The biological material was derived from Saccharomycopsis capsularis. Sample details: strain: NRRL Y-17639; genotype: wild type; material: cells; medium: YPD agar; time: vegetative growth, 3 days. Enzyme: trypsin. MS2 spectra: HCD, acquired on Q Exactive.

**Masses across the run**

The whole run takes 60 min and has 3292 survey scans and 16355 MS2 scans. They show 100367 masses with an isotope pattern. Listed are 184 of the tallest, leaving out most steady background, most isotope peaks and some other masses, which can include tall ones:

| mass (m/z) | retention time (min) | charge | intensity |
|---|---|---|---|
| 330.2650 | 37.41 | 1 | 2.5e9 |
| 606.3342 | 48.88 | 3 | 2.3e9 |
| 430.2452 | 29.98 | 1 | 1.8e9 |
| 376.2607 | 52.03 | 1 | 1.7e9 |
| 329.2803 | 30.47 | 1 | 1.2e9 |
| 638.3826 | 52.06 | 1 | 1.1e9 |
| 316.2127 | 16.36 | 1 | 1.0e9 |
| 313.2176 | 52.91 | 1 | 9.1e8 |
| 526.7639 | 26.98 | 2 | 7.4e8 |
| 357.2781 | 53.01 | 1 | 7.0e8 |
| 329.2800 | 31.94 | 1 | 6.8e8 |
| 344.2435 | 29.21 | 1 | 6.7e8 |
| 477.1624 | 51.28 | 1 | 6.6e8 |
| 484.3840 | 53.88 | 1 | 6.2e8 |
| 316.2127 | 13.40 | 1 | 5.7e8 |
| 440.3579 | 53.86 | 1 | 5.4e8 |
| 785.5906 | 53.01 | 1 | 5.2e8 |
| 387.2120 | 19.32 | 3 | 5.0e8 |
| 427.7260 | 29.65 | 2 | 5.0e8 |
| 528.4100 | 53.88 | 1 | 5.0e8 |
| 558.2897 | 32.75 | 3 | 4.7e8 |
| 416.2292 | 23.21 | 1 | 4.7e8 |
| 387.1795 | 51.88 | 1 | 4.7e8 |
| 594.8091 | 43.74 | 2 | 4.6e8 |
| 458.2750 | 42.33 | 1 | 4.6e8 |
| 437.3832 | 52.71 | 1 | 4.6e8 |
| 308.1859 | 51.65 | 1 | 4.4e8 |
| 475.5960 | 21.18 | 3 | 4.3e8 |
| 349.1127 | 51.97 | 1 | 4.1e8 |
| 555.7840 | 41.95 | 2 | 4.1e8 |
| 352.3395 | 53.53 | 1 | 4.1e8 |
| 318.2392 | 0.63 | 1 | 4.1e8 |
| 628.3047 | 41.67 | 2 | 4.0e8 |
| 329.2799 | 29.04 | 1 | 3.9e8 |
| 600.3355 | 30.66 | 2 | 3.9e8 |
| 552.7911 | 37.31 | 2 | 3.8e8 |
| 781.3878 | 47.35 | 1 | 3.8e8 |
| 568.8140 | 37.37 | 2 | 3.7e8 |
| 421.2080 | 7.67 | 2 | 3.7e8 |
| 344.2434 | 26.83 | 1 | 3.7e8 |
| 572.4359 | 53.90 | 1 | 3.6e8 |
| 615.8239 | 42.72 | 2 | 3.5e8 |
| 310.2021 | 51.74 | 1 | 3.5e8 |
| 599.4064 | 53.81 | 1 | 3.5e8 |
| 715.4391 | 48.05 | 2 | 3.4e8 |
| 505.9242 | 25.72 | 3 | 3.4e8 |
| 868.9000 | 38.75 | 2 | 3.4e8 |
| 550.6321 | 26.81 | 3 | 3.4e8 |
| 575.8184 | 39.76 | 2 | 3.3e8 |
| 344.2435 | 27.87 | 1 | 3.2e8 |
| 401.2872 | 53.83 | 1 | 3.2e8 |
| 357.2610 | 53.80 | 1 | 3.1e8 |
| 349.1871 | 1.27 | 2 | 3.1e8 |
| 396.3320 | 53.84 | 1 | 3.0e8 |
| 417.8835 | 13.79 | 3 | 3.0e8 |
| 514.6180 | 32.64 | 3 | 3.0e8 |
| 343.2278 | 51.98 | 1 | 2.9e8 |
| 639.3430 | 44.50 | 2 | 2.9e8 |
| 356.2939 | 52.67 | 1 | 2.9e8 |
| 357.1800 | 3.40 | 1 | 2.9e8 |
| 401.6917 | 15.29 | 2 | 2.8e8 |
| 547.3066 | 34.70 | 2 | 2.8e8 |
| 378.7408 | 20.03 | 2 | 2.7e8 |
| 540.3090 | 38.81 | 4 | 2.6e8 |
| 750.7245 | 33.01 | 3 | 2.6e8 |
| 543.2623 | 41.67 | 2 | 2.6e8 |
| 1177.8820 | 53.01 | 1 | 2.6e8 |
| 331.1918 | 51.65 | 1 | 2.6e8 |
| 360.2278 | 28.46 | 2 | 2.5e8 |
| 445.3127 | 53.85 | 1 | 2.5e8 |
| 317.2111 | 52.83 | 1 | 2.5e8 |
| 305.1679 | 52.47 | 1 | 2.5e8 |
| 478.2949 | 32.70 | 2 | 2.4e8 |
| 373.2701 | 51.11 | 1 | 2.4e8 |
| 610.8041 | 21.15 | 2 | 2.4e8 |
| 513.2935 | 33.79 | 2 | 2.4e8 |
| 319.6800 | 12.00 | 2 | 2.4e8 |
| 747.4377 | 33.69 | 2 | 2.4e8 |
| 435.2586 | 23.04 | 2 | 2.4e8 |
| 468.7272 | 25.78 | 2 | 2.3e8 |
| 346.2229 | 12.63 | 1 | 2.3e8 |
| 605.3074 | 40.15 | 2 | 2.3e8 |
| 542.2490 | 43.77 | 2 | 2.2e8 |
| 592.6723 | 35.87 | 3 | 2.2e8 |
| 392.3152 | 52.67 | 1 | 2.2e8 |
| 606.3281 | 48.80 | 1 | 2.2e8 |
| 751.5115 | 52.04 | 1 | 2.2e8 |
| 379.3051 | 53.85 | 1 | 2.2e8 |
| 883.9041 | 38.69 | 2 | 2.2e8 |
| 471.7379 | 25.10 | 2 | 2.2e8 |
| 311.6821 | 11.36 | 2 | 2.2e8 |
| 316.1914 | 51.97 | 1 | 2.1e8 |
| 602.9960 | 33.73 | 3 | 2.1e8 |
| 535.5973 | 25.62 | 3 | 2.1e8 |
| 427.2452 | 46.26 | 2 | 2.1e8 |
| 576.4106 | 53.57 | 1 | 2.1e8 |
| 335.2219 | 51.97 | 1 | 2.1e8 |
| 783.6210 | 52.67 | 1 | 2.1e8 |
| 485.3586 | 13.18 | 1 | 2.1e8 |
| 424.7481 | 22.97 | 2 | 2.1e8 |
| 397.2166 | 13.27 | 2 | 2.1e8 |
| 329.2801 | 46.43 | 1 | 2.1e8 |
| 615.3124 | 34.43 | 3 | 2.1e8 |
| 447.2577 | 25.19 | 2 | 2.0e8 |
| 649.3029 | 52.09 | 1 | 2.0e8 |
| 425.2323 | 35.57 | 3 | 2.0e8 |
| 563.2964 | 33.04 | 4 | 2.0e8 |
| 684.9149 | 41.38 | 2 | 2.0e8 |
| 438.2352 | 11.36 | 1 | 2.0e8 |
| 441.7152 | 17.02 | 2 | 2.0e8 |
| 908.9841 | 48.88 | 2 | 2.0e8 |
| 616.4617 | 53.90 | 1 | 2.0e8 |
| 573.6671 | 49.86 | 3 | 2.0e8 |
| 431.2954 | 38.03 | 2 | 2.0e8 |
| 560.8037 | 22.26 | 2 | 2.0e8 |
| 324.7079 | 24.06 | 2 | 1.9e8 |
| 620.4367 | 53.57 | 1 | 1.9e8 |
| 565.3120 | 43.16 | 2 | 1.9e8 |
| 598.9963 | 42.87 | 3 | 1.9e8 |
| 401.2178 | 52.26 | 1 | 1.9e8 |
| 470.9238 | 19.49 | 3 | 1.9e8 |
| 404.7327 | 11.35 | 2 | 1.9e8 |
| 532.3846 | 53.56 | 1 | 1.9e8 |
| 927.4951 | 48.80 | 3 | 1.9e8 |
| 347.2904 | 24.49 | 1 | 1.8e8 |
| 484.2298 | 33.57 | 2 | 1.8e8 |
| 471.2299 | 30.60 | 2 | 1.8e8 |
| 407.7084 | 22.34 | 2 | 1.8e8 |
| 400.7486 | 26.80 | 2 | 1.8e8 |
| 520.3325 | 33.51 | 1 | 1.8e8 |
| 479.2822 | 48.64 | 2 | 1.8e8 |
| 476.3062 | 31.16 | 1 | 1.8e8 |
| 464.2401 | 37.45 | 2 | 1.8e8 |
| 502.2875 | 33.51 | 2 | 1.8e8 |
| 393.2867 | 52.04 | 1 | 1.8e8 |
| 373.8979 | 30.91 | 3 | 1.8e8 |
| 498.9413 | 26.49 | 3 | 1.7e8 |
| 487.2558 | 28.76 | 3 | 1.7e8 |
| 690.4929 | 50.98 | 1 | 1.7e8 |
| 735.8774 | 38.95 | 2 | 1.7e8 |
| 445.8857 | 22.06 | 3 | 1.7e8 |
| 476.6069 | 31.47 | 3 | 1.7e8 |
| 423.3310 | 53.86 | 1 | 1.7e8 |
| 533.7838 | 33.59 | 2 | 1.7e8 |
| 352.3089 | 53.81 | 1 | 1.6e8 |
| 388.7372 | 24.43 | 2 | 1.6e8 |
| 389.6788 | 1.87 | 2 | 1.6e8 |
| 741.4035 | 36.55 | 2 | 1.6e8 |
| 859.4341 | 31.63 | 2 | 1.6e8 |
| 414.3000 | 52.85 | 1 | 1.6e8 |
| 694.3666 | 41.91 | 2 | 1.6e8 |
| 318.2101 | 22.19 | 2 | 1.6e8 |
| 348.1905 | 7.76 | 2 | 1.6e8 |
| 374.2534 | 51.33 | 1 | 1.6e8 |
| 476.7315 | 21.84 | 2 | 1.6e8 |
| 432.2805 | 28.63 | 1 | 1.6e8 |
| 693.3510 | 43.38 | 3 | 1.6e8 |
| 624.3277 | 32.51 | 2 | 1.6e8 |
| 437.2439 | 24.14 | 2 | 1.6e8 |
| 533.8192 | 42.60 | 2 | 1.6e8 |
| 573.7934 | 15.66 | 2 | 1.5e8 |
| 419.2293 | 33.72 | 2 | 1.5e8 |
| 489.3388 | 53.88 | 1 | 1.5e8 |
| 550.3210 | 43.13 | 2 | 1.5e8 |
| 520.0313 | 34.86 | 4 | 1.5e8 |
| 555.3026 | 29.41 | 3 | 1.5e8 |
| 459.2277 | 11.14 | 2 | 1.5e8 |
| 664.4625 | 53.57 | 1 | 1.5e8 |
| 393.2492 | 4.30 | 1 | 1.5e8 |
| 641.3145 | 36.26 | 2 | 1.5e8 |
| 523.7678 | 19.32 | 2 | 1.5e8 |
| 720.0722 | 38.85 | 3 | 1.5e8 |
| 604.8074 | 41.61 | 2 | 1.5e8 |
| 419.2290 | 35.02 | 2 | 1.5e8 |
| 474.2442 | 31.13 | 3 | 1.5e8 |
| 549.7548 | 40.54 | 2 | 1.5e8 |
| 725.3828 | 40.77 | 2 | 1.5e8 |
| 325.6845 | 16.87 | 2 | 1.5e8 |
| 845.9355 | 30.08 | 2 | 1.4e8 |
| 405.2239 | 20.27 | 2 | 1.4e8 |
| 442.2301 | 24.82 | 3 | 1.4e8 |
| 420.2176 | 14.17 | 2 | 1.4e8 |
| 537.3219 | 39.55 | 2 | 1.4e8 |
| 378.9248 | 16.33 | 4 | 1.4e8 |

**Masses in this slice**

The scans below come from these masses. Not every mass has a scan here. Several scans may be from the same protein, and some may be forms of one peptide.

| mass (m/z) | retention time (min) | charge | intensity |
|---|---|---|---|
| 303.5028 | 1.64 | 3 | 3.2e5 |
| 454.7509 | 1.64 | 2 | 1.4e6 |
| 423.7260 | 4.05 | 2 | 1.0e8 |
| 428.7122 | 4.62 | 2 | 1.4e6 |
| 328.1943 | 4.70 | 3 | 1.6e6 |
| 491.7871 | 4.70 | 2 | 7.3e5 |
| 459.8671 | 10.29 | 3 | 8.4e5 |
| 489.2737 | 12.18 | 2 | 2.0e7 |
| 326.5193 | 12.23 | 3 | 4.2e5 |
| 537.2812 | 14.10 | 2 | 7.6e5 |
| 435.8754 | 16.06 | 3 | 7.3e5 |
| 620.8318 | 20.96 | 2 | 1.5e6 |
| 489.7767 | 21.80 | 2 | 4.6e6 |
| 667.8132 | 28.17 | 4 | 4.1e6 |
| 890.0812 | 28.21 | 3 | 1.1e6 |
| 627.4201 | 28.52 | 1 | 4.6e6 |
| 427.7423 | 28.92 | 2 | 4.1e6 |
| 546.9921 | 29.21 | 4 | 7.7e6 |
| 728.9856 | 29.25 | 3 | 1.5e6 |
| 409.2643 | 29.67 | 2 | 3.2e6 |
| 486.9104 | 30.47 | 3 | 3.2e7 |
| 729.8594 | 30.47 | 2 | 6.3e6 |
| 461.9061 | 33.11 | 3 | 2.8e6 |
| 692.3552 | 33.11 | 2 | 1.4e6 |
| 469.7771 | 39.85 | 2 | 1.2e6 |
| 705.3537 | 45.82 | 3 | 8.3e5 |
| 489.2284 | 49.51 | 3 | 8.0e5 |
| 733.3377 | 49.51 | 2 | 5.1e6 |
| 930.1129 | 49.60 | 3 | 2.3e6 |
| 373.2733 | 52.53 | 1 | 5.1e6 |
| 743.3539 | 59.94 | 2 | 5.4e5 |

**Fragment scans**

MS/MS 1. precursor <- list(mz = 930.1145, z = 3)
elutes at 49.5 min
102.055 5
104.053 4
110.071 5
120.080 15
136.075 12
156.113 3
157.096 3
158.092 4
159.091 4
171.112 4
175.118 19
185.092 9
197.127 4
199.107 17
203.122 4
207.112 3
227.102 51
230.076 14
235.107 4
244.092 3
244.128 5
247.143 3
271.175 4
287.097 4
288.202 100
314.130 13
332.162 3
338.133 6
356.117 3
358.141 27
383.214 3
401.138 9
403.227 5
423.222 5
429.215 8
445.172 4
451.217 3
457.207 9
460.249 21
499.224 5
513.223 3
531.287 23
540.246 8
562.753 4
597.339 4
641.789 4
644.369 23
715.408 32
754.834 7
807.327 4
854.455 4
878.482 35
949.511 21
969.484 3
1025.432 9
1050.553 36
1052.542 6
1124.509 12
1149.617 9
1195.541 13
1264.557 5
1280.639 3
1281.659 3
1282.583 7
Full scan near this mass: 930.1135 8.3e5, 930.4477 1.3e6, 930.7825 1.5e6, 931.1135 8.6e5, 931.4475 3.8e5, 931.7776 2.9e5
Leading candidate: NDGNPATHAFVASPEMVTAYAIAGDLR (99%)
From: Aconitate hydratase, mitochondrial (DASC09_030410, A0AAV5QMB7, Saccharomycopsis crataegensis)
Matched peaks: 175.118 y1+, 288.202 y2+, 403.227 y3+, 460.249 y4+, 531.287 y5+, 644.369 y6+, 715.408 y7+, 878.482 y8+, 949.511 y9+, 1050.553 y10+, 1149.617 y11+, 230.076 b2+, 287.097 b3+, 401.138 b4+, 807.327 b8+, 1025.432 b10+, 513.223 b10++, 1124.509 b11+, 562.753 b11++, 1195.541 b12+, 1282.583 b13+, 641.789 b13++, 754.834 b15++, 158.092 y1-NH3+, 271.175 y2-NH3+, 1264.557 b13-H2O+, 157.096 SP-CO internal, 171.112 VA internal, 185.092 SP internal, 199.107 PE-CO internal, 207.112 AY-CO internal, 227.102 PE internal, 235.107 AY internal, 244.092 AGD internal, 247.143 FV internal, 332.162 MVT internal, 358.141 PEM internal, 445.172 SPEM internal, 457.207 PEMV internal, 102.055 immonium E, 104.053 immonium M, 110.071 immonium H, 120.080 immonium F, 136.075 immonium Y

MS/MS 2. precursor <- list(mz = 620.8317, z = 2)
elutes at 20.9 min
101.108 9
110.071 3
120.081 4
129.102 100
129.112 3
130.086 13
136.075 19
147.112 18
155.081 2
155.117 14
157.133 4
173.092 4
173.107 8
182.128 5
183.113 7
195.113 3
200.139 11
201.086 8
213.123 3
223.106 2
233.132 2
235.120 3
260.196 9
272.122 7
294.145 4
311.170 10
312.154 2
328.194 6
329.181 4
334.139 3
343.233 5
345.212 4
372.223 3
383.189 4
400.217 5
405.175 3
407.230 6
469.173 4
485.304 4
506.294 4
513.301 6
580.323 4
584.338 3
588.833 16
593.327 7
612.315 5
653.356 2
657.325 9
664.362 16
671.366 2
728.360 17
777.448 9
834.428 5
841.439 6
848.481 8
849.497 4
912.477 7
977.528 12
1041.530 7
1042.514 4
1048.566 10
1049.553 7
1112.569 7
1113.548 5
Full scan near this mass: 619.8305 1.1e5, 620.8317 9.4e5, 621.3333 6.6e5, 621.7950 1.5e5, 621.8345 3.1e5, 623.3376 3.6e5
Leading candidate: unknown

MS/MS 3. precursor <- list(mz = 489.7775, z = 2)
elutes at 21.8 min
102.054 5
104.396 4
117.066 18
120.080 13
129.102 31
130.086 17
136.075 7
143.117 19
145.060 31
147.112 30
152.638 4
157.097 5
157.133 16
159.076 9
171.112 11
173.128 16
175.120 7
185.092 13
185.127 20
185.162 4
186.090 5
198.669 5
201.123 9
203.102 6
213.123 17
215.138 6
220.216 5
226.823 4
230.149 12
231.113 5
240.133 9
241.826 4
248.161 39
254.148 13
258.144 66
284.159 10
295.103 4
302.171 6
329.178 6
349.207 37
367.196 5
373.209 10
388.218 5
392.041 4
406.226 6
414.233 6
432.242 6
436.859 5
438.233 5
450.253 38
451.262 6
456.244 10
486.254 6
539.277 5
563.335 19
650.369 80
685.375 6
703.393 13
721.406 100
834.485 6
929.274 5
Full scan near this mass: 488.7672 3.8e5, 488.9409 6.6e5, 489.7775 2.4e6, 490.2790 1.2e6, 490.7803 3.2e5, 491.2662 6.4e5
Leading candidate: SGLASITTTK (99%)
From: Phospho-2-dehydro-3-deoxyheptonate aldolase (DASC09_006180, A0AAV5QEW4, Saccharomycopsis crataegensis)
Matched peaks: 147.112 y1+, 248.161 y2+, 349.207 y3+, 450.253 y4+, 563.335 y5+, 650.369 y6+, 721.406 y7+, 834.485 y8+, 145.060 b2+, 258.144 b3+, 329.178 b4+, 129.102 y1-H2O+, 130.086 y1-NH3+, 432.242 y4-H2O+, 703.393 y7-H2O+, 240.133 b3-H2O+, 117.066 a2+, 230.149 a3+, 143.117 GL-CO internal, 157.133 LA-CO internal, 159.076 AS internal, 171.112 GL internal, 173.128 SI-CO internal, 185.092 TT-H2O internal, 185.127 LA internal, 201.123 SI internal, 203.102 TT internal, 215.138 IT internal, 284.159 SIT-H2O internal, 302.171 SIT internal, 373.209 ASIT internal

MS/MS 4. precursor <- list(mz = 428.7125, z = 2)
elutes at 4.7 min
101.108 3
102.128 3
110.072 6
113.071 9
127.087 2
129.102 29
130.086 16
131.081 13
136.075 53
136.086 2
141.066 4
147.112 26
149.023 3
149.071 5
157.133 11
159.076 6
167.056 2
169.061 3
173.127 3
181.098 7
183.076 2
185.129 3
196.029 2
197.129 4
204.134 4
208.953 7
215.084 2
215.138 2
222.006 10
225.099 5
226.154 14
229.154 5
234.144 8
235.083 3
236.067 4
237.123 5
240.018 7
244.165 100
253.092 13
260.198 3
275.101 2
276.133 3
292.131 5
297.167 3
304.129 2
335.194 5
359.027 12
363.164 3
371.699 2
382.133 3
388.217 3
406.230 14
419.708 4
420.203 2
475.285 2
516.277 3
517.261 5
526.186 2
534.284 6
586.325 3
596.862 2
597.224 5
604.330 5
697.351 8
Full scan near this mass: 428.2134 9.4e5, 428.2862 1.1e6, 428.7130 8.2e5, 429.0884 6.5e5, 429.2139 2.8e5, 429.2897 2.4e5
Leading candidate: GTYQATSK via the M+1 peak (99%)
From: Rdi1 protein (DASC09_060240, A0AAV5QVQ5, Saccharomycopsis crataegensis)
Matched peaks: 147.112 y1+, 234.144 y2+, 335.194 y3+, 406.230 y4+, 534.284 y5+, 697.351 y6+, 159.076 b2+, 129.102 y1-H2O+, 130.086 y1-NH3+, 388.217 y4-H2O+, 516.277 y5-H2O+, 517.261 y5-NH3+, 141.066 b2-H2O+, 304.129 b3-H2O+, 131.081 a2+, 363.164 YQA internal, 101.108 immonium K, 136.075 immonium Y

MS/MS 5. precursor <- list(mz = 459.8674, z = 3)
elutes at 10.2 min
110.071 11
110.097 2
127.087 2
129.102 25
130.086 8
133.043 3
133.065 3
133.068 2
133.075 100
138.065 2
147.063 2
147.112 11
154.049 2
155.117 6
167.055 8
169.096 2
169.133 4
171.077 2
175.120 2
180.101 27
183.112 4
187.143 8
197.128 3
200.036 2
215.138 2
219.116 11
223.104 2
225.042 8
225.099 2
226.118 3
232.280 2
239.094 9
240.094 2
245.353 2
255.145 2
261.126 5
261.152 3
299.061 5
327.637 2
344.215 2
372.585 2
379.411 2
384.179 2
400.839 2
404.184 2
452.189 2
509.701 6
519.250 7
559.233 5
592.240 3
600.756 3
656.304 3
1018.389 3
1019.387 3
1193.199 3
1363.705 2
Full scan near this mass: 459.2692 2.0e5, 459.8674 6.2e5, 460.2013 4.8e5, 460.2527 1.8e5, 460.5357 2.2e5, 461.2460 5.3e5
Leading candidate: LM(ox)VDC(cam)SHGNSNK (99%)
From: Phospho-2-dehydro-3-deoxyheptonate aldolase (DASC09_006180, A0AAV5QEW4, Saccharomycopsis crataegensis)
Matched peaks: 147.112 y1+, 261.152 y2+, 519.250 y5+, 656.304 y6+, 452.189 y8++, 1018.389 y9+, 509.701 y9++, 261.126 b2+, 129.102 y1-H2O+, 130.086 y1-NH3+, 223.104 y4-NH3++, 197.128 b2-CH4SO+, 110.071 immonium H, 133.043 immonium C(cam), 1019.387 y9+ iso1

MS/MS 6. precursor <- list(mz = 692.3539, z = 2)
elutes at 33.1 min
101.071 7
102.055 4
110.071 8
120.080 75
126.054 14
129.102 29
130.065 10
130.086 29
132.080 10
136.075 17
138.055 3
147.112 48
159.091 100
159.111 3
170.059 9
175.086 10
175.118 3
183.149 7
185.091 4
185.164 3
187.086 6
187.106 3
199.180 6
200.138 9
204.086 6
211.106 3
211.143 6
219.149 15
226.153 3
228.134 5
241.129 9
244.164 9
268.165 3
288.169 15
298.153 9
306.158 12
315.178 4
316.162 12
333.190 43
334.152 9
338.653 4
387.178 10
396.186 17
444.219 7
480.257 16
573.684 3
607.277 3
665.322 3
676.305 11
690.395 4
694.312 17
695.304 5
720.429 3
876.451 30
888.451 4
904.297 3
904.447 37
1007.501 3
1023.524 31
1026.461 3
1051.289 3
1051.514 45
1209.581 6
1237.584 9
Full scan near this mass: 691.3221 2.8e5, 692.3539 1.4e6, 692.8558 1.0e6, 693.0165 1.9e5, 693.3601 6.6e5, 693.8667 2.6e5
Leading candidate: TRGEYSPIFWK (99%)
From: Endonuclease/exonuclease/phosphatase domain-containing protein (DASC09_039180, A0AAV5QP68, Saccharomycopsis crataegensis)
Matched peaks: 147.112 y1+, 333.190 y2+, 480.257 y3+, 690.395 y5+, 315.178 b3+, 444.219 b4+, 607.277 b5+, 694.312 b6+, 396.186 b7++, 904.447 b8+, 1051.514 b9+, 1237.584 b10+, 129.102 y1-H2O+, 130.086 y1-NH3+, 316.162 y2-NH3+, 241.129 b2-NH3+, 298.153 b3-NH3+, 676.305 b6-H2O+, 338.653 b6-H2O++, 387.178 b7-H2O++, 876.451 a8+, 1023.524 a9+, 183.149 PI-CO internal, 185.091 SP internal, 211.143 PI internal, 306.158 FW-CO internal, 334.152 FW internal, 102.055 immonium E, 120.080 immonium F, 136.075 immonium Y, 159.091 immonium W

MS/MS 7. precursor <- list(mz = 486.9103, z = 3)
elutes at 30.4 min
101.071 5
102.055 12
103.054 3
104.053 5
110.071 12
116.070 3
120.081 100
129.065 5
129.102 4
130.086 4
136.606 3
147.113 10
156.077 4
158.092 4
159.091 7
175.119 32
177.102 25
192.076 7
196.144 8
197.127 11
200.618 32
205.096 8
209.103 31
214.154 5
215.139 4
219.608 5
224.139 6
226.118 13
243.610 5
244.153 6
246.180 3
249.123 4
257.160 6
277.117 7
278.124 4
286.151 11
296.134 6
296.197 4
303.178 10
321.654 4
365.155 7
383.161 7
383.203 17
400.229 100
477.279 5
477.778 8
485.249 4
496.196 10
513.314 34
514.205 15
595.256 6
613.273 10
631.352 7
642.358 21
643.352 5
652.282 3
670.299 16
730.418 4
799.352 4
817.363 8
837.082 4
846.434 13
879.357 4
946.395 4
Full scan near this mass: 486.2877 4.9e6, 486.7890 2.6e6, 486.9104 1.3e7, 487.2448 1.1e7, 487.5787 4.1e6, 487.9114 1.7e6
Leading candidate: AHSSMVGFELPQR (99%)
From: Phosphoglycerate kinase (DASC09_031200, A0AAV5QN90, Saccharomycopsis crataegensis)
Matched peaks: 175.119 y1+, 303.178 y2+, 400.229 y3+, 200.618 y3++, 513.314 y4+, 257.160 y4++, 642.358 y5+, 846.434 y7+, 209.103 b2+, 296.134 b3+, 383.161 b4+, 514.205 b5+, 613.273 b6+, 670.299 b7+, 817.363 b8+, 946.395 b9+, 158.092 y1-NH3+, 286.151 y2-NH3+, 383.203 y3-NH3+, 278.124 b3-H2O+, 365.155 b4-H2O+, 496.196 b5-H2O+, 595.256 b6-H2O+, 652.282 b7-H2O+, 799.352 b8-H2O+, 177.102 GF-CO internal, 205.096 GF internal, 226.118 PQ internal, 249.123 FE-CO internal, 277.117 FE internal, 101.071 immonium Q, 102.055 immonium E, 104.053 immonium M, 110.071 immonium H, 120.081 immonium F

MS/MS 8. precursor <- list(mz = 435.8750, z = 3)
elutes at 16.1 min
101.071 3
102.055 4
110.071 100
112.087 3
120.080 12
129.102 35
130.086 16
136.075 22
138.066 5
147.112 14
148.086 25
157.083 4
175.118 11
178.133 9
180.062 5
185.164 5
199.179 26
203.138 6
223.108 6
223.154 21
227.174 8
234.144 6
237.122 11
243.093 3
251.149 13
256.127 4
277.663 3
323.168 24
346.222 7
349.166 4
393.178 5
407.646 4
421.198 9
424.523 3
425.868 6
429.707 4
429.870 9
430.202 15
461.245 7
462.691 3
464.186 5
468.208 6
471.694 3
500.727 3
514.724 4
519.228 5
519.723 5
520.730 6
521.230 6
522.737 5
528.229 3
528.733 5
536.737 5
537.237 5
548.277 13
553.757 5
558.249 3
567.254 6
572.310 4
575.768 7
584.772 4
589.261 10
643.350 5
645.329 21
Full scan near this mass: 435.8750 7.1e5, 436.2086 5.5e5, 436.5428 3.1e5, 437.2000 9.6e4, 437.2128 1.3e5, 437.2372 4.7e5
Leading candidate: HLIPSAQTGESK with a calcium ion in place of two protons (+37.947 Da) (unlocalised) (40%)
From: 14-3-3 family protein (DASC09_063320, A0AAV5QVW4, Saccharomycopsis crataegensis), if the peptide is right
Matched peaks: 147.112 y1+, 234.144 y2+, 471.694 y9++, 528.229 y10++, 584.772 y11++, 251.149 b2+, 536.737 b10++, 129.102 y1-H2O+, 130.086 y1-NH3+, 462.691 y9-H2O++, 519.228 y10-H2O++, 519.723 y10-NH3++, 575.768 y11-H2O++, 346.222 b3-H2O+, 223.154 a2+, 429.870 prec-H2O+++, 430.202 prec-NH3+++, 256.127 PSA internal, 101.071 immonium Q, 110.071 immonium H, 537.237 b10++ iso1

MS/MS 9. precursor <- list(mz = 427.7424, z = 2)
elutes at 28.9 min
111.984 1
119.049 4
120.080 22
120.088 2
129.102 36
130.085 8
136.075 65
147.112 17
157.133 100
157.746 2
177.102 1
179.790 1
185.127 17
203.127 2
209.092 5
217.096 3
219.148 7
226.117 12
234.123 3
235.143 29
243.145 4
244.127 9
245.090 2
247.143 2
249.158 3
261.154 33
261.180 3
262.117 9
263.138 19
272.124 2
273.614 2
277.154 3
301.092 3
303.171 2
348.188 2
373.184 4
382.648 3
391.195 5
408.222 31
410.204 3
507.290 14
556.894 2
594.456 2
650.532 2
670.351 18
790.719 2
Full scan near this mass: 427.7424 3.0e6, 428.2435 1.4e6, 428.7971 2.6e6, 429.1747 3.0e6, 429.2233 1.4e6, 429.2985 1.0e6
Leading candidate: ALYVFNK (98%)
From: NAD-specific glutamate dehydrogenase (DASC09_004470, A0AAV5QET8, Saccharomycopsis crataegensis)
Matched peaks: 147.112 y1+, 261.154 y2+, 408.222 y3+, 507.290 y4+, 670.351 y5+, 185.127 b2+, 348.188 b3+, 129.102 y1-H2O+, 130.085 y1-NH3+, 243.145 y2-H2O+, 244.127 y2-NH3+, 391.195 y3-NH3+, 157.133 a2+, 219.148 VF-CO internal, 234.123 FN-CO internal, 235.143 YV-CO internal, 247.143 VF internal, 249.158 LY-CO internal, 262.117 FN internal, 263.138 YV internal, 277.154 LY internal, 410.204 YVF internal, 120.080 immonium F, 136.075 immonium Y

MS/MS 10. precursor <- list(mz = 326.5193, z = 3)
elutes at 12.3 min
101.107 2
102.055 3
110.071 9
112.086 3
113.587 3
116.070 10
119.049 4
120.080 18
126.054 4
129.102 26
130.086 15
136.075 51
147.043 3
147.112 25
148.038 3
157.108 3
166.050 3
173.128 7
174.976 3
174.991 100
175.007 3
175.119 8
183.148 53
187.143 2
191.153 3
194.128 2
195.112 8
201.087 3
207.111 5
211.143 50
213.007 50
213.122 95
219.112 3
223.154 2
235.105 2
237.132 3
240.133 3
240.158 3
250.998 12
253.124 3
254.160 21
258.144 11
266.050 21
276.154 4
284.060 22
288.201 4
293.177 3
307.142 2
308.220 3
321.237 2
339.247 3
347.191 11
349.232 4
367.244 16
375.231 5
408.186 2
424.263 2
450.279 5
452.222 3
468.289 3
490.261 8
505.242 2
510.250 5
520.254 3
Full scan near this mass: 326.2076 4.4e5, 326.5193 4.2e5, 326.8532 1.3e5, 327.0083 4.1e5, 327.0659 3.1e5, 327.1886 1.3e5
Leading candidate: RPLTYAEK (99%)
From: Aconitate hydratase, mitochondrial (DASC09_030410, A0AAV5QMB7, Saccharomycopsis crataegensis)
Matched peaks: 147.112 y1+, 276.154 y2+, 347.191 y3+, 510.250 y4+, 254.160 b2+, 367.244 b3+, 468.289 b4+, 129.102 y1-H2O+, 130.086 y1-NH3+, 258.144 y2-H2O+, 237.132 b2-NH3+, 349.232 b3-H2O+, 175.119 b3-H2O++, 450.279 b4-H2O+, 339.247 a3+, 101.107 immonium K, 102.055 immonium E, 112.086 immonium R-NH3, 136.075 immonium Y

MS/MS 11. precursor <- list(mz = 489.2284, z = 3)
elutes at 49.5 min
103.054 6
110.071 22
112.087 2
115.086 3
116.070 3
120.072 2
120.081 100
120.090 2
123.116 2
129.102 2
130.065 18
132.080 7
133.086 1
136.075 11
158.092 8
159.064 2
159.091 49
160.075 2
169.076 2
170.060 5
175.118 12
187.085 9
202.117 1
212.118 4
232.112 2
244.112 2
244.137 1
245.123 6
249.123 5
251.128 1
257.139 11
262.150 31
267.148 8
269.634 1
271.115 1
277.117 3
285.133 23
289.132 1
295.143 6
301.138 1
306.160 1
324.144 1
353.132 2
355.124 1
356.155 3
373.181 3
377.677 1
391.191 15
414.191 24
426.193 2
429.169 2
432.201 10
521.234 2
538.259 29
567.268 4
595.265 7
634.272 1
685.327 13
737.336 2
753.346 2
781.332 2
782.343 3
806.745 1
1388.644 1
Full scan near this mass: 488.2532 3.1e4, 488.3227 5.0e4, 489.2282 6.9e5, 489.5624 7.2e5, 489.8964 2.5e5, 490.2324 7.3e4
Leading candidate: HFFYWFFESR (99%)
From: Carboxypeptidase (DASC09_019470, A0AAV5QJ30, Saccharomycopsis crataegensis)
Matched peaks: 175.118 y1+, 262.150 y2+, 391.191 y3+, 538.259 y4+, 269.634 y4++, 685.327 y5+, 285.133 b2+, 432.201 b3+, 595.265 b4+, 158.092 y1-NH3+, 244.137 y2-H2O+, 245.123 y2-NH3+, 373.181 y3-H2O+, 521.234 y4-NH3+, 414.191 b3-H2O+, 289.132 b4-H2O++, 257.139 a2+, 567.268 a4+, 249.123 FE-CO internal, 267.148 FF-CO internal, 277.117 FE internal, 295.143 FF internal, 110.071 immonium H, 112.087 immonium R-NH3, 120.081 immonium F, 136.075 immonium Y, 159.091 immonium W

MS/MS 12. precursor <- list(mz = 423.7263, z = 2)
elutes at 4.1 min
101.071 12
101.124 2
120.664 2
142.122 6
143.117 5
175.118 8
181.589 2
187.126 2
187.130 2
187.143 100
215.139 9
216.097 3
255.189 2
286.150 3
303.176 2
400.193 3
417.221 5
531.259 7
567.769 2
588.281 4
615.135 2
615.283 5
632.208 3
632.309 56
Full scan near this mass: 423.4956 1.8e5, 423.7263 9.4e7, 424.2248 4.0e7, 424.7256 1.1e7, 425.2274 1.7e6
Leading candidate: TITNNQR (99%)
From: Phosphoglycerate kinase (DASC09_031200, A0AAV5QN90, Saccharomycopsis crataegensis)
Matched peaks: 175.118 y1+, 303.176 y2+, 417.221 y3+, 531.259 y4+, 632.309 y5+, 215.139 b2+, 286.150 y2-NH3+, 400.193 y3-NH3+, 615.283 y5-NH3+, 187.143 a2+, 216.097 TN internal, 101.071 immonium Q

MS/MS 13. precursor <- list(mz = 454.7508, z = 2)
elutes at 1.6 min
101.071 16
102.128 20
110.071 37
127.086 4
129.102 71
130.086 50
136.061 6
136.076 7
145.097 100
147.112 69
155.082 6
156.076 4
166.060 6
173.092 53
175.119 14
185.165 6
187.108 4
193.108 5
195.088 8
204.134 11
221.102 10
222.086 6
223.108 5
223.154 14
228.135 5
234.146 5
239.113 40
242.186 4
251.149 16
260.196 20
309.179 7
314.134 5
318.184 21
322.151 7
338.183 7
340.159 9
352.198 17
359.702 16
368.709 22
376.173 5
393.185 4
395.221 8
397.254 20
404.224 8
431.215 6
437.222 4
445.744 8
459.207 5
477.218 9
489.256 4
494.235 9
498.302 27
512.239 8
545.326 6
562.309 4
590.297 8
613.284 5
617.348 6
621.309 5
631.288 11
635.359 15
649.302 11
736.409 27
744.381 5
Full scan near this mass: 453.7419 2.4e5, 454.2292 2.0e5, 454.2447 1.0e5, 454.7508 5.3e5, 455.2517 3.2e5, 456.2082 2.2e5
Leading candidate: TATHTHIK (99%)
From: RuvB-like helicase (DASC09_033060, A0AAV5QMP4, Saccharomycopsis crataegensis)
Matched peaks: 147.112 y1+, 260.196 y2+, 397.254 y3+, 498.302 y4+, 635.359 y5+, 318.184 y5++, 736.409 y6+, 368.709 y6++, 404.224 y7++, 173.092 b2+, 512.239 b5+, 649.302 b6+, 129.102 y1-H2O+, 130.086 y1-NH3+, 242.186 y2-H2O+, 617.348 y5-H2O+, 309.179 y5-H2O++, 359.702 y6-H2O++, 395.221 y7-H2O++, 155.082 b2-H2O+, 393.185 b4-H2O+, 494.235 b5-H2O+, 631.288 b6-H2O+, 744.381 b7-H2O+, 145.097 a2+, 621.309 a6+, 445.744 prec-H2O++, 221.102 TH-H2O internal, 223.154 HI-CO internal, 239.113 TH internal, 251.149 HI internal, 322.151 THT-H2O internal, 340.159 THT internal, 352.198 THI internal, 376.173 HTH internal, 477.218 THTH internal, 489.256 HTHI internal, 110.071 immonium H

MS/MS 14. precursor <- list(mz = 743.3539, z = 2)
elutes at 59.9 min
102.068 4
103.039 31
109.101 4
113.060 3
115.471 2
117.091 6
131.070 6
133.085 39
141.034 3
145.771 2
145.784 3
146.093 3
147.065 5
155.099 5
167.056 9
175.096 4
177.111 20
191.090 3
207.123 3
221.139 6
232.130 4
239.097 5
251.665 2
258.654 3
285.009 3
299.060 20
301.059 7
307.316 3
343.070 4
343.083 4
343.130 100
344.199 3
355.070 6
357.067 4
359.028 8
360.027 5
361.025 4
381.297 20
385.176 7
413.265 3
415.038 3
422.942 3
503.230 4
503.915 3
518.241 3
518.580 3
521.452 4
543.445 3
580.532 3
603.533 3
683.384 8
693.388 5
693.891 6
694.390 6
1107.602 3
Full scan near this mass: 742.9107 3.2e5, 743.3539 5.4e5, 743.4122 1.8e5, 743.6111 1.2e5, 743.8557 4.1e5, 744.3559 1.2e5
Leading candidate: unidentified

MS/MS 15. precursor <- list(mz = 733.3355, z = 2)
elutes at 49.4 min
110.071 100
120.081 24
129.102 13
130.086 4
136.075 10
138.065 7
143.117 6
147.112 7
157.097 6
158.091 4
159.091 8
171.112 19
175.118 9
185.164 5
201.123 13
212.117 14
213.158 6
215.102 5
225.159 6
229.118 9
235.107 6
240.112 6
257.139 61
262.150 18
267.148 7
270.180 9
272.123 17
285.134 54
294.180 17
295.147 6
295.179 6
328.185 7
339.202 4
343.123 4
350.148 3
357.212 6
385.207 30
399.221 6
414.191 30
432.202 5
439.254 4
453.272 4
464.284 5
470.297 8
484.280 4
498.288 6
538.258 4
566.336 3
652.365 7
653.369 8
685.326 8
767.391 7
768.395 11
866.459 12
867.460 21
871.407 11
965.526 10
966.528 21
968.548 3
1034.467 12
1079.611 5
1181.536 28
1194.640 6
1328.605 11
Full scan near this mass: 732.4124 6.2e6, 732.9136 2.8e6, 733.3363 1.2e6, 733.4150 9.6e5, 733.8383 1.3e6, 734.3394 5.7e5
The same neutral mass as scan 11, in a different charge state and at about the same time. Shared peaks include that scan's b2+, b3+, y1+, y2+, y4+ and y5+.
Leading candidate: HFFYWFFESR (99%)
From: Carboxypeptidase (DASC09_019470, A0AAV5QJ30, Saccharomycopsis crataegensis)
Matched peaks: 175.118 y1+, 262.150 y2+, 538.258 y4+, 685.326 y5+, 871.407 y6+, 1034.467 y7+, 1181.536 y8+, 1328.605 y9+, 285.134 b2+, 432.202 b3+, 158.091 y1-NH3+, 414.191 b3-H2O+, 257.139 a2+, 350.148 YW internal, 110.071 immonium H, 120.081 immonium F, 136.075 immonium Y, 159.091 immonium W

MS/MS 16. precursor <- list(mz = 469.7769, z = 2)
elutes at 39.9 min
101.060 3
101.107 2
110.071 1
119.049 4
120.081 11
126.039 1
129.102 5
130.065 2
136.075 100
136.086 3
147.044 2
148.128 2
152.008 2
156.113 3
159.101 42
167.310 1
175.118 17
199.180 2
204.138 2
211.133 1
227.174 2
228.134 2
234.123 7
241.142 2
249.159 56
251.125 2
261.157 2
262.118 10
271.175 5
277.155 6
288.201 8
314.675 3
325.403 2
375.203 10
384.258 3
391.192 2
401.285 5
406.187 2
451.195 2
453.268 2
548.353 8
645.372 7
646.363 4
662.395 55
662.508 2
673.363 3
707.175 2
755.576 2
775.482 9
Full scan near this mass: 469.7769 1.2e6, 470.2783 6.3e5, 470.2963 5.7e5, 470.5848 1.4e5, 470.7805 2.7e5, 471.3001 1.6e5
Leading candidate: YINFLIR (99%)
From: glucan endo-1,3-beta-D-glucosidase (DASC09_045320, A0AAV5QS27, Saccharomycopsis crataegensis)
Matched peaks: 175.118 y1+, 288.201 y2+, 401.285 y3+, 548.353 y4+, 662.395 y5+, 775.482 y6+, 277.155 b2+, 391.192 b3+, 271.175 y2-NH3+, 384.258 y3-NH3+, 645.372 y5-NH3+, 249.159 a2+, 199.180 LI-CO internal, 227.174 LI internal, 228.134 IN internal, 234.123 NF-CO internal, 261.157 FL internal, 262.118 NF internal, 375.203 INF internal, 120.081 immonium F, 136.075 immonium Y

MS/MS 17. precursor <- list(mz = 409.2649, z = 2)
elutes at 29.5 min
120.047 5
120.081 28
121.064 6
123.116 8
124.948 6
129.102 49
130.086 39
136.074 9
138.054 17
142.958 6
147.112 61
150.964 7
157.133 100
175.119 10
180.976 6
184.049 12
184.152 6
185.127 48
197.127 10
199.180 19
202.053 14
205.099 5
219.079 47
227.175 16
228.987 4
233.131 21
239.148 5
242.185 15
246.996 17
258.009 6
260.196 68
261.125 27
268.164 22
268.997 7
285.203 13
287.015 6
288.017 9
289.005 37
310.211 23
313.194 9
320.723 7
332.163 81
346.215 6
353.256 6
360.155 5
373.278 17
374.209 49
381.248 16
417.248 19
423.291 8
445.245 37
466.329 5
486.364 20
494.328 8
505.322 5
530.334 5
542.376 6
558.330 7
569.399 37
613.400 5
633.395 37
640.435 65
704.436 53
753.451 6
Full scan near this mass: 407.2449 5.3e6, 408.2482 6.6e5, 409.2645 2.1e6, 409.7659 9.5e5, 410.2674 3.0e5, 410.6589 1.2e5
Leading candidate: (+26)-FASLILK (90%)
From: Nup192 protein (DASC09_001470, A0AAV5QDV1, Saccharomycopsis crataegensis)
Matched peaks: 147.112 y1+, 260.196 y2+, 373.278 y3+, 486.364 y4+, 332.163 b3+, 445.245 b4+, 558.330 b5+, 129.102 y1-H2O+, 130.086 y1-NH3+, 242.185 y2-H2O+, 417.248 a4+, 530.334 a5+, 120.081 immonium F

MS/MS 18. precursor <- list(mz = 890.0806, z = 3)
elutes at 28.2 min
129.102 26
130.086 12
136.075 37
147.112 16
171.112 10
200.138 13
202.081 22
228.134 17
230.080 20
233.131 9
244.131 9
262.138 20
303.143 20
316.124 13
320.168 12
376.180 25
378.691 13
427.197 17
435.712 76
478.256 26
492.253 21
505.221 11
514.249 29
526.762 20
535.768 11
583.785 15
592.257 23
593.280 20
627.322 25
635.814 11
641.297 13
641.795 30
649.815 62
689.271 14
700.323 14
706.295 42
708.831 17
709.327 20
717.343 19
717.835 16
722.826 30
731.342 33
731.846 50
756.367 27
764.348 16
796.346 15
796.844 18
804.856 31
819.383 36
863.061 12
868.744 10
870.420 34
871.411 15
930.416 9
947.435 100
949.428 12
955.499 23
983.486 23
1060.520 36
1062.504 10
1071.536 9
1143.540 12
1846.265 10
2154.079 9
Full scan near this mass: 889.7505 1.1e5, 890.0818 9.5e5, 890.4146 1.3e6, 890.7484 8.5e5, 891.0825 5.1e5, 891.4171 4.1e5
Leading candidate: YRGHLQ(deam)NISNNYM(ox)IGAINSENDK (95%)
From: Aconitate hydratase, mitochondrial (DASC09_030410, A0AAV5QMB7, Saccharomycopsis crataegensis)
Matched peaks: 147.112 y1+, 262.138 y2+, 376.180 y3+, 505.221 y4+, 592.257 y5+, 706.295 y6+, 819.383 y7+, 947.435 y9+, 1060.520 y10+, 320.168 b2+, 514.249 b4+, 756.367 b6+, 378.691 b6++, 870.420 b7+, 435.712 b7++, 492.253 b8++, 535.768 b9++, 649.815 b11++, 731.342 b12++, 804.856 b13++, 129.102 y1-H2O+, 130.086 y1-NH3+, 244.131 y2-H2O+, 689.271 y6-NH3+, 930.416 y9-NH3+, 303.143 b2-NH3+, 427.197 b7-NH3++, 526.762 b9-H2O++, 583.785 b10-H2O++, 641.297 b11-NH3++, 722.826 b12-NH3++, 796.346 b13-NH3++, 868.744 prec-CH4SO+++, 171.112 IG internal, 200.138 NI-CO internal, 202.081 SN internal, 228.134 NI internal, 316.124 SNN internal, 136.075 immonium Y, 731.846 b12++ iso1, 796.844 b13-NH3++ iso1

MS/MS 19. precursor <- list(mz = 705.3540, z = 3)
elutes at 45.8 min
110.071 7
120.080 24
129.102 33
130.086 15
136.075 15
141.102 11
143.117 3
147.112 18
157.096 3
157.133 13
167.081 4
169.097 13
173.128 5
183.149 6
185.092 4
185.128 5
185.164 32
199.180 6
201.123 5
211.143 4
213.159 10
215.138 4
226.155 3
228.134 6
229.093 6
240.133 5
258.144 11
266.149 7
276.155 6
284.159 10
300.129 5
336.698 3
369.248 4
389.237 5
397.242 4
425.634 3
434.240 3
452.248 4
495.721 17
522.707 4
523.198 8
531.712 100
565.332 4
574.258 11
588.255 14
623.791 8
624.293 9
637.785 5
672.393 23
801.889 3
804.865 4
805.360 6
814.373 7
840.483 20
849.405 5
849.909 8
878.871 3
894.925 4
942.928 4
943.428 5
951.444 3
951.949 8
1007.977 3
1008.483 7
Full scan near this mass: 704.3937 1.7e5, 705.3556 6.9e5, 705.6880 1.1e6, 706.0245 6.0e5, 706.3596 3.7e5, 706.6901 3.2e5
Leading candidate: VLNNAFSYDLVPAPSVIEK, carrying a calcium ion in place of two protons (+37.947 Da) at an undetermined site (40%)
From: Cytochrome c oxidase subunit 6, mitochondrial (DASC09_018970, A0AAV5QIE4, Saccharomycopsis crataegensis), if the peptide is right
Matched peaks: 147.112 y1+, 276.155 y2+, 389.237 y3+, 672.393 y6+, 336.698 y6++, 840.483 y8+, 801.889 y14++, 951.444 y17++, 1007.977 y18++, 213.159 b2+, 129.102 y1-H2O+, 130.086 y1-NH3+, 258.144 y2-H2O+, 942.928 y17-NH3++, 185.164 a2+, 266.149 PAP internal, 284.159 PSV internal, 300.129 NNA internal, 397.242 PSVI internal, 452.248 PAPSV internal, 565.332 PAPSVI internal, 120.080 immonium F, 136.075 immonium Y, 943.428 y17-NH3++ iso1, 1008.483 y18++ iso1

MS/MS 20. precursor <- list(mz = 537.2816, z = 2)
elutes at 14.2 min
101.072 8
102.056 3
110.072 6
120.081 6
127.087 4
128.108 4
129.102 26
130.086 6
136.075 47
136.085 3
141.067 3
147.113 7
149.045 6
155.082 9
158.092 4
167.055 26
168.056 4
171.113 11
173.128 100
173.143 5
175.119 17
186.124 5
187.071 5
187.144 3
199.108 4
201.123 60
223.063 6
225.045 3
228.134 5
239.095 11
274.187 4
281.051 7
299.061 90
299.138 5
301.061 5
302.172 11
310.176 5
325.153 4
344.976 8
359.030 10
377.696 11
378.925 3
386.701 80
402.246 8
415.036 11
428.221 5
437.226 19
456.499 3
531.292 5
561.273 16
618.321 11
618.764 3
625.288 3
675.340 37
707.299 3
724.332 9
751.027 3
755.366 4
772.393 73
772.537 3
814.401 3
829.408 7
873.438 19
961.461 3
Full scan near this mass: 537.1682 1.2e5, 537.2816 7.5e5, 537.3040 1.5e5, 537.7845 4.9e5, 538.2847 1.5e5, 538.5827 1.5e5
Leading candidate: TVTPGSEQVR (99%)
From: Aconitate hydratase, mitochondrial (DASC09_030410, A0AAV5QMB7, Saccharomycopsis crataegensis)
Matched peaks: 175.119 y1+, 274.187 y2+, 402.246 y3+, 531.292 y4+, 618.321 y5+, 675.340 y6+, 772.393 y7+, 386.701 y7++, 873.438 y8+, 437.226 y8++, 201.123 b2+, 302.172 b3+, 158.092 y1-NH3+, 755.366 y7-NH3+, 377.696 y7-H2O++, 428.221 y8-H2O++, 173.128 a2+, 127.087 PG-CO internal, 155.082 PG internal, 171.113 TP-CO internal, 199.108 TP internal, 228.134 QV internal, 101.072 immonium Q, 102.056 immonium E

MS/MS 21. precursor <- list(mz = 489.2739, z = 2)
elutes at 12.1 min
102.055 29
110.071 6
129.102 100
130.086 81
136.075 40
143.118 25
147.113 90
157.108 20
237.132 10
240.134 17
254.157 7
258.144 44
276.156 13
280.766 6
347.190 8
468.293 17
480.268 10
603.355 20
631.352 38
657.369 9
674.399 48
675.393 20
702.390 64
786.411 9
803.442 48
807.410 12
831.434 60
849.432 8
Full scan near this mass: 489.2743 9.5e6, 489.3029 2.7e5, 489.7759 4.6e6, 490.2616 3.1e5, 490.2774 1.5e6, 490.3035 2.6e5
The same neutral mass as scan 10, in a different charge state and at about the same time. The peaks in common include scan 10's b2+, b4+, y1+, y2+ and y3+.
Leading candidate: RPLTYAEK (98%)
From: Aconitate hydratase, mitochondrial (DASC09_030410, A0AAV5QMB7, Saccharomycopsis crataegensis)
Matched peaks: 147.113 y1+, 276.156 y2+, 347.190 y3+, 254.157 b2+, 468.293 b4+, 631.352 b5+, 702.390 b6+, 831.434 b7+, 129.102 y1-H2O+, 130.086 y1-NH3+, 258.144 y2-H2O+, 803.442 y7-H2O+, 237.132 b2-NH3+, 674.399 a6+, 480.268 prec-H2O++, 102.055 immonium E, 136.075 immonium Y

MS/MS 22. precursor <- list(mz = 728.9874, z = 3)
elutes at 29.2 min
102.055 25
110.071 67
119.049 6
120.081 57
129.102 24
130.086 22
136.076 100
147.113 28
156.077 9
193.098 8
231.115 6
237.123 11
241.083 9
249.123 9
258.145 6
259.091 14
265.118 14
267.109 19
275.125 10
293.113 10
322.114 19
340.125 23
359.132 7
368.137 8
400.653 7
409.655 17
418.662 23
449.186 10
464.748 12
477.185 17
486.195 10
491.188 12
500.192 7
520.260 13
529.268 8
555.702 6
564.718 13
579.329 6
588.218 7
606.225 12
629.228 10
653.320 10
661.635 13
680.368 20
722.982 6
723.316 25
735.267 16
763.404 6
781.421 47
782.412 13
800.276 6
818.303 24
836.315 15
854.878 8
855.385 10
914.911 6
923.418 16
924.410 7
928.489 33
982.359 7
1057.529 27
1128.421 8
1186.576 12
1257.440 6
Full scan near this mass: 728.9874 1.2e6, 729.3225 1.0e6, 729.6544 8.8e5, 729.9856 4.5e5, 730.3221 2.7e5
Leading candidate: SDHHEETYEEFTTRFEK (99%)
From: Cytochrome c oxidase subunit 6, mitochondrial (DASC09_018970, A0AAV5QIE4, Saccharomycopsis crataegensis)
Matched peaks: 147.113 y1+, 579.329 y4+, 680.368 y5+, 781.421 y6+, 928.489 y7+, 464.748 y7++, 1057.529 y8+, 529.268 y8++, 1186.576 y9+, 854.878 y13++, 923.418 y14++, 661.635 y15+++, 340.125 b3+, 477.185 b4+, 606.225 b5+, 735.267 b6+, 368.137 b6++, 836.315 b7+, 418.662 b7++, 500.192 b8++, 1128.421 b9+, 564.718 b9++, 629.228 b10++, 129.102 y1-H2O+, 130.086 y1-NH3+, 258.145 y2-H2O+, 763.404 y6-H2O+, 520.260 y8-H2O++, 914.911 y14-NH3++, 322.114 b3-H2O+, 588.218 b5-H2O+, 359.132 b6-H2O++, 818.303 b7-H2O+, 409.655 b7-H2O++, 491.188 b8-H2O++, 449.186 a4+, 722.982 prec-H2O+++, 723.316 prec-NH3+++, 237.123 TY-CO internal, 241.083 EE-H2O internal, 249.123 FT internal, 259.091 EE internal, 265.118 TY internal, 267.109 HE internal, 275.125 HH internal, 293.113 YE internal, 102.055 immonium E, 110.071 immonium H, 120.081 immonium F, 136.076 immonium Y, 855.385 y13++ iso1

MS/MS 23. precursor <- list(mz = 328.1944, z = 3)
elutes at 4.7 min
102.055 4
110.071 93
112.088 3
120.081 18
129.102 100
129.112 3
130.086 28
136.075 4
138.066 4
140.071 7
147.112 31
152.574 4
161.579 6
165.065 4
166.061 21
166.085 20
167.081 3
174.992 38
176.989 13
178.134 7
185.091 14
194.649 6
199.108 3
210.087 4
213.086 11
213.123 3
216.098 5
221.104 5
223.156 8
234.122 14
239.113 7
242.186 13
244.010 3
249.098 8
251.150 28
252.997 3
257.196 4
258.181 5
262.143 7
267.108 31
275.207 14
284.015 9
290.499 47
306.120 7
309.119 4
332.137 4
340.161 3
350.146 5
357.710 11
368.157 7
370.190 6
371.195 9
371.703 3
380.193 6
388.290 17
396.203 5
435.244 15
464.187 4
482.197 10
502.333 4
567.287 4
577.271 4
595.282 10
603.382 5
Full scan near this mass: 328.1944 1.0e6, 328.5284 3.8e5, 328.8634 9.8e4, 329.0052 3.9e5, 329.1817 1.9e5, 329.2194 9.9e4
Leading candidate: IHETNLKK (99%)
From: Aconitate hydratase, mitochondrial (DASC09_030410, A0AAV5QMB7, Saccharomycopsis crataegensis)
Matched peaks: 147.112 y1+, 275.207 y2+, 388.290 y3+, 194.649 y3++, 502.333 y4+, 603.382 y5+, 435.244 y7++, 290.499 y7+++, 251.150 b2+, 380.193 b3+, 595.282 b5+, 129.102 y1-H2O+, 130.086 y1-NH3+, 257.196 y2-H2O+, 258.181 y2-NH3+, 357.710 y6-H2O++, 577.271 b5-H2O+, 223.156 a2+, 567.287 a5+, 350.146 HET-H2O internal, 368.157 HET internal, 482.197 HETN internal, 102.055 immonium E, 110.071 immonium H

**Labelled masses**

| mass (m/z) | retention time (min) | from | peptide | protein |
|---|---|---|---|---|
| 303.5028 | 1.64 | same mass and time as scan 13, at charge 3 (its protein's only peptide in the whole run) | TATHTHIK | RuvB-like helicase (A0AAV5QMP4) (rests on one peptide) |
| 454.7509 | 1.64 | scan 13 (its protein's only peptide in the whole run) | TATHTHIK | RuvB-like helicase (A0AAV5QMP4) (rests on one peptide) |
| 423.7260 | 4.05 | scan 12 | TITNNQR | Phosphoglycerate kinase (A0AAV5QN90) |
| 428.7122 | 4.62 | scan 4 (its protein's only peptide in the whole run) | GTYQATSK via the M+1 peak | Rdi1 protein (A0AAV5QVQ5) (rests on one peptide) |
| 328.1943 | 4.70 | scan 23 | IHETNLKK | Aconitate hydratase, mitochondrial (A0AAV5QMB7) |
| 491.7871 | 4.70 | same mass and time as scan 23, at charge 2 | IHETNLKK | Aconitate hydratase, mitochondrial (A0AAV5QMB7) |
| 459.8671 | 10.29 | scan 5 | LM(ox)VDC(cam)SHGNSNK | Phospho-2-dehydro-3-deoxyheptonate aldolase (A0AAV5QEW4) |
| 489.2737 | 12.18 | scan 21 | RPLTYAEK | Aconitate hydratase, mitochondrial (A0AAV5QMB7) |
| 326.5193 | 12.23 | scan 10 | RPLTYAEK | Aconitate hydratase, mitochondrial (A0AAV5QMB7) |
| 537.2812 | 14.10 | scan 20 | TVTPGSEQVR | Aconitate hydratase, mitochondrial (A0AAV5QMB7) |
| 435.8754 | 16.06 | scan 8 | HLIPSAQTGESK with a calcium ion in place of two protons (+37.947 Da); the site is not settled (only a guess) | 14-3-3 family protein (A0AAV5QVW4), if the peptide is right |
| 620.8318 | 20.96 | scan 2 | not assigned | - |
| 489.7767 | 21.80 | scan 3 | SGLASITTTK | Phospho-2-dehydro-3-deoxyheptonate aldolase (A0AAV5QEW4) |
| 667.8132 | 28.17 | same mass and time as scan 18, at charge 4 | YRGHLQ(deam)NISNNYM(ox)IGAINSENDK | Aconitate hydratase, mitochondrial (A0AAV5QMB7) |
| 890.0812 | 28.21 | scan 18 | YRGHLQ(deam)NISNNYM(ox)IGAINSENDK | Aconitate hydratase, mitochondrial (A0AAV5QMB7) |
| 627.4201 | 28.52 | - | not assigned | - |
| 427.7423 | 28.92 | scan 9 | ALYVFNK | NAD-specific glutamate dehydrogenase (A0AAV5QET8) |
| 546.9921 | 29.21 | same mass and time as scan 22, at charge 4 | SDHHEETYEEFTTRFEK | Cytochrome c oxidase subunit 6, mitochondrial (A0AAV5QIE4) |
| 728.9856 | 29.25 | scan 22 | SDHHEETYEEFTTRFEK | Cytochrome c oxidase subunit 6, mitochondrial (A0AAV5QIE4) |
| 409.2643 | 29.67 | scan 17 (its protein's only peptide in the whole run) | (+26)-FASLILK | Nup192 protein (A0AAV5QDV1) (rests on one peptide) |
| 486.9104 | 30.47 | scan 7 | AHSSMVGFELPQR | Phosphoglycerate kinase (A0AAV5QN90) |
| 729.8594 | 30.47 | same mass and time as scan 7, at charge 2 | AHSSMVGFELPQR | Phosphoglycerate kinase (A0AAV5QN90) |
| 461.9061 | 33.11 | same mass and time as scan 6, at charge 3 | TRGEYSPIFWK | Endonuclease/exonuclease/phosphatase domain-containing protein (A0AAV5QP68) |
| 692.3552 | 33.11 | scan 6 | TRGEYSPIFWK | Endonuclease/exonuclease/phosphatase domain-containing protein (A0AAV5QP68) |
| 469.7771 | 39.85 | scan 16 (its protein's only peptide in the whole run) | YINFLIR | glucan endo-1,3-beta-D-glucosidase (A0AAV5QS27) (rests on one peptide) |
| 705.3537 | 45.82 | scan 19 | VLNNAFSYDLVPAPSVIEK, carrying a calcium ion in place of two protons (+37.947 Da) at an undetermined site (only a guess) | Cytochrome c oxidase subunit 6, mitochondrial (A0AAV5QIE4), if the peptide is right |
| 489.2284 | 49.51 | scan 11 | HFFYWFFESR | Carboxypeptidase (A0AAV5QJ30) |
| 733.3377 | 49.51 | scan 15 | HFFYWFFESR | Carboxypeptidase (A0AAV5QJ30) |
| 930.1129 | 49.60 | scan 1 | NDGNPATHAFVASPEMVTAYAIAGDLR | Aconitate hydratase, mitochondrial (A0AAV5QMB7) |
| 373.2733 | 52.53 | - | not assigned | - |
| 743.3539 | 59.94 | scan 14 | not assigned | - |

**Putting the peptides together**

- Scans 1, 10, 18, 20, 21 and 23: 5 peptides of Aconitate hydratase, mitochondrial (DASC09_030410, A0AAV5QMB7, Saccharomycopsis crataegensis). These scans cover residues 62-69, 417-426, 482-508, 608-630 and 696-703 of its 784 residues.
- Scans 3 and 5: 2 peptides of Phospho-2-dehydro-3-deoxyheptonate aldolase (DASC09_006180, A0AAV5QEW4, Saccharomycopsis crataegensis). These scans cover residues 222-231 and 266-277 of its 361 residues.
- Scans 7 and 12: 2 peptides of Phosphoglycerate kinase (DASC09_031200, A0AAV5QN90, Saccharomycopsis crataegensis). These scans cover residues 33-39 and 170-182 of its 416 residues.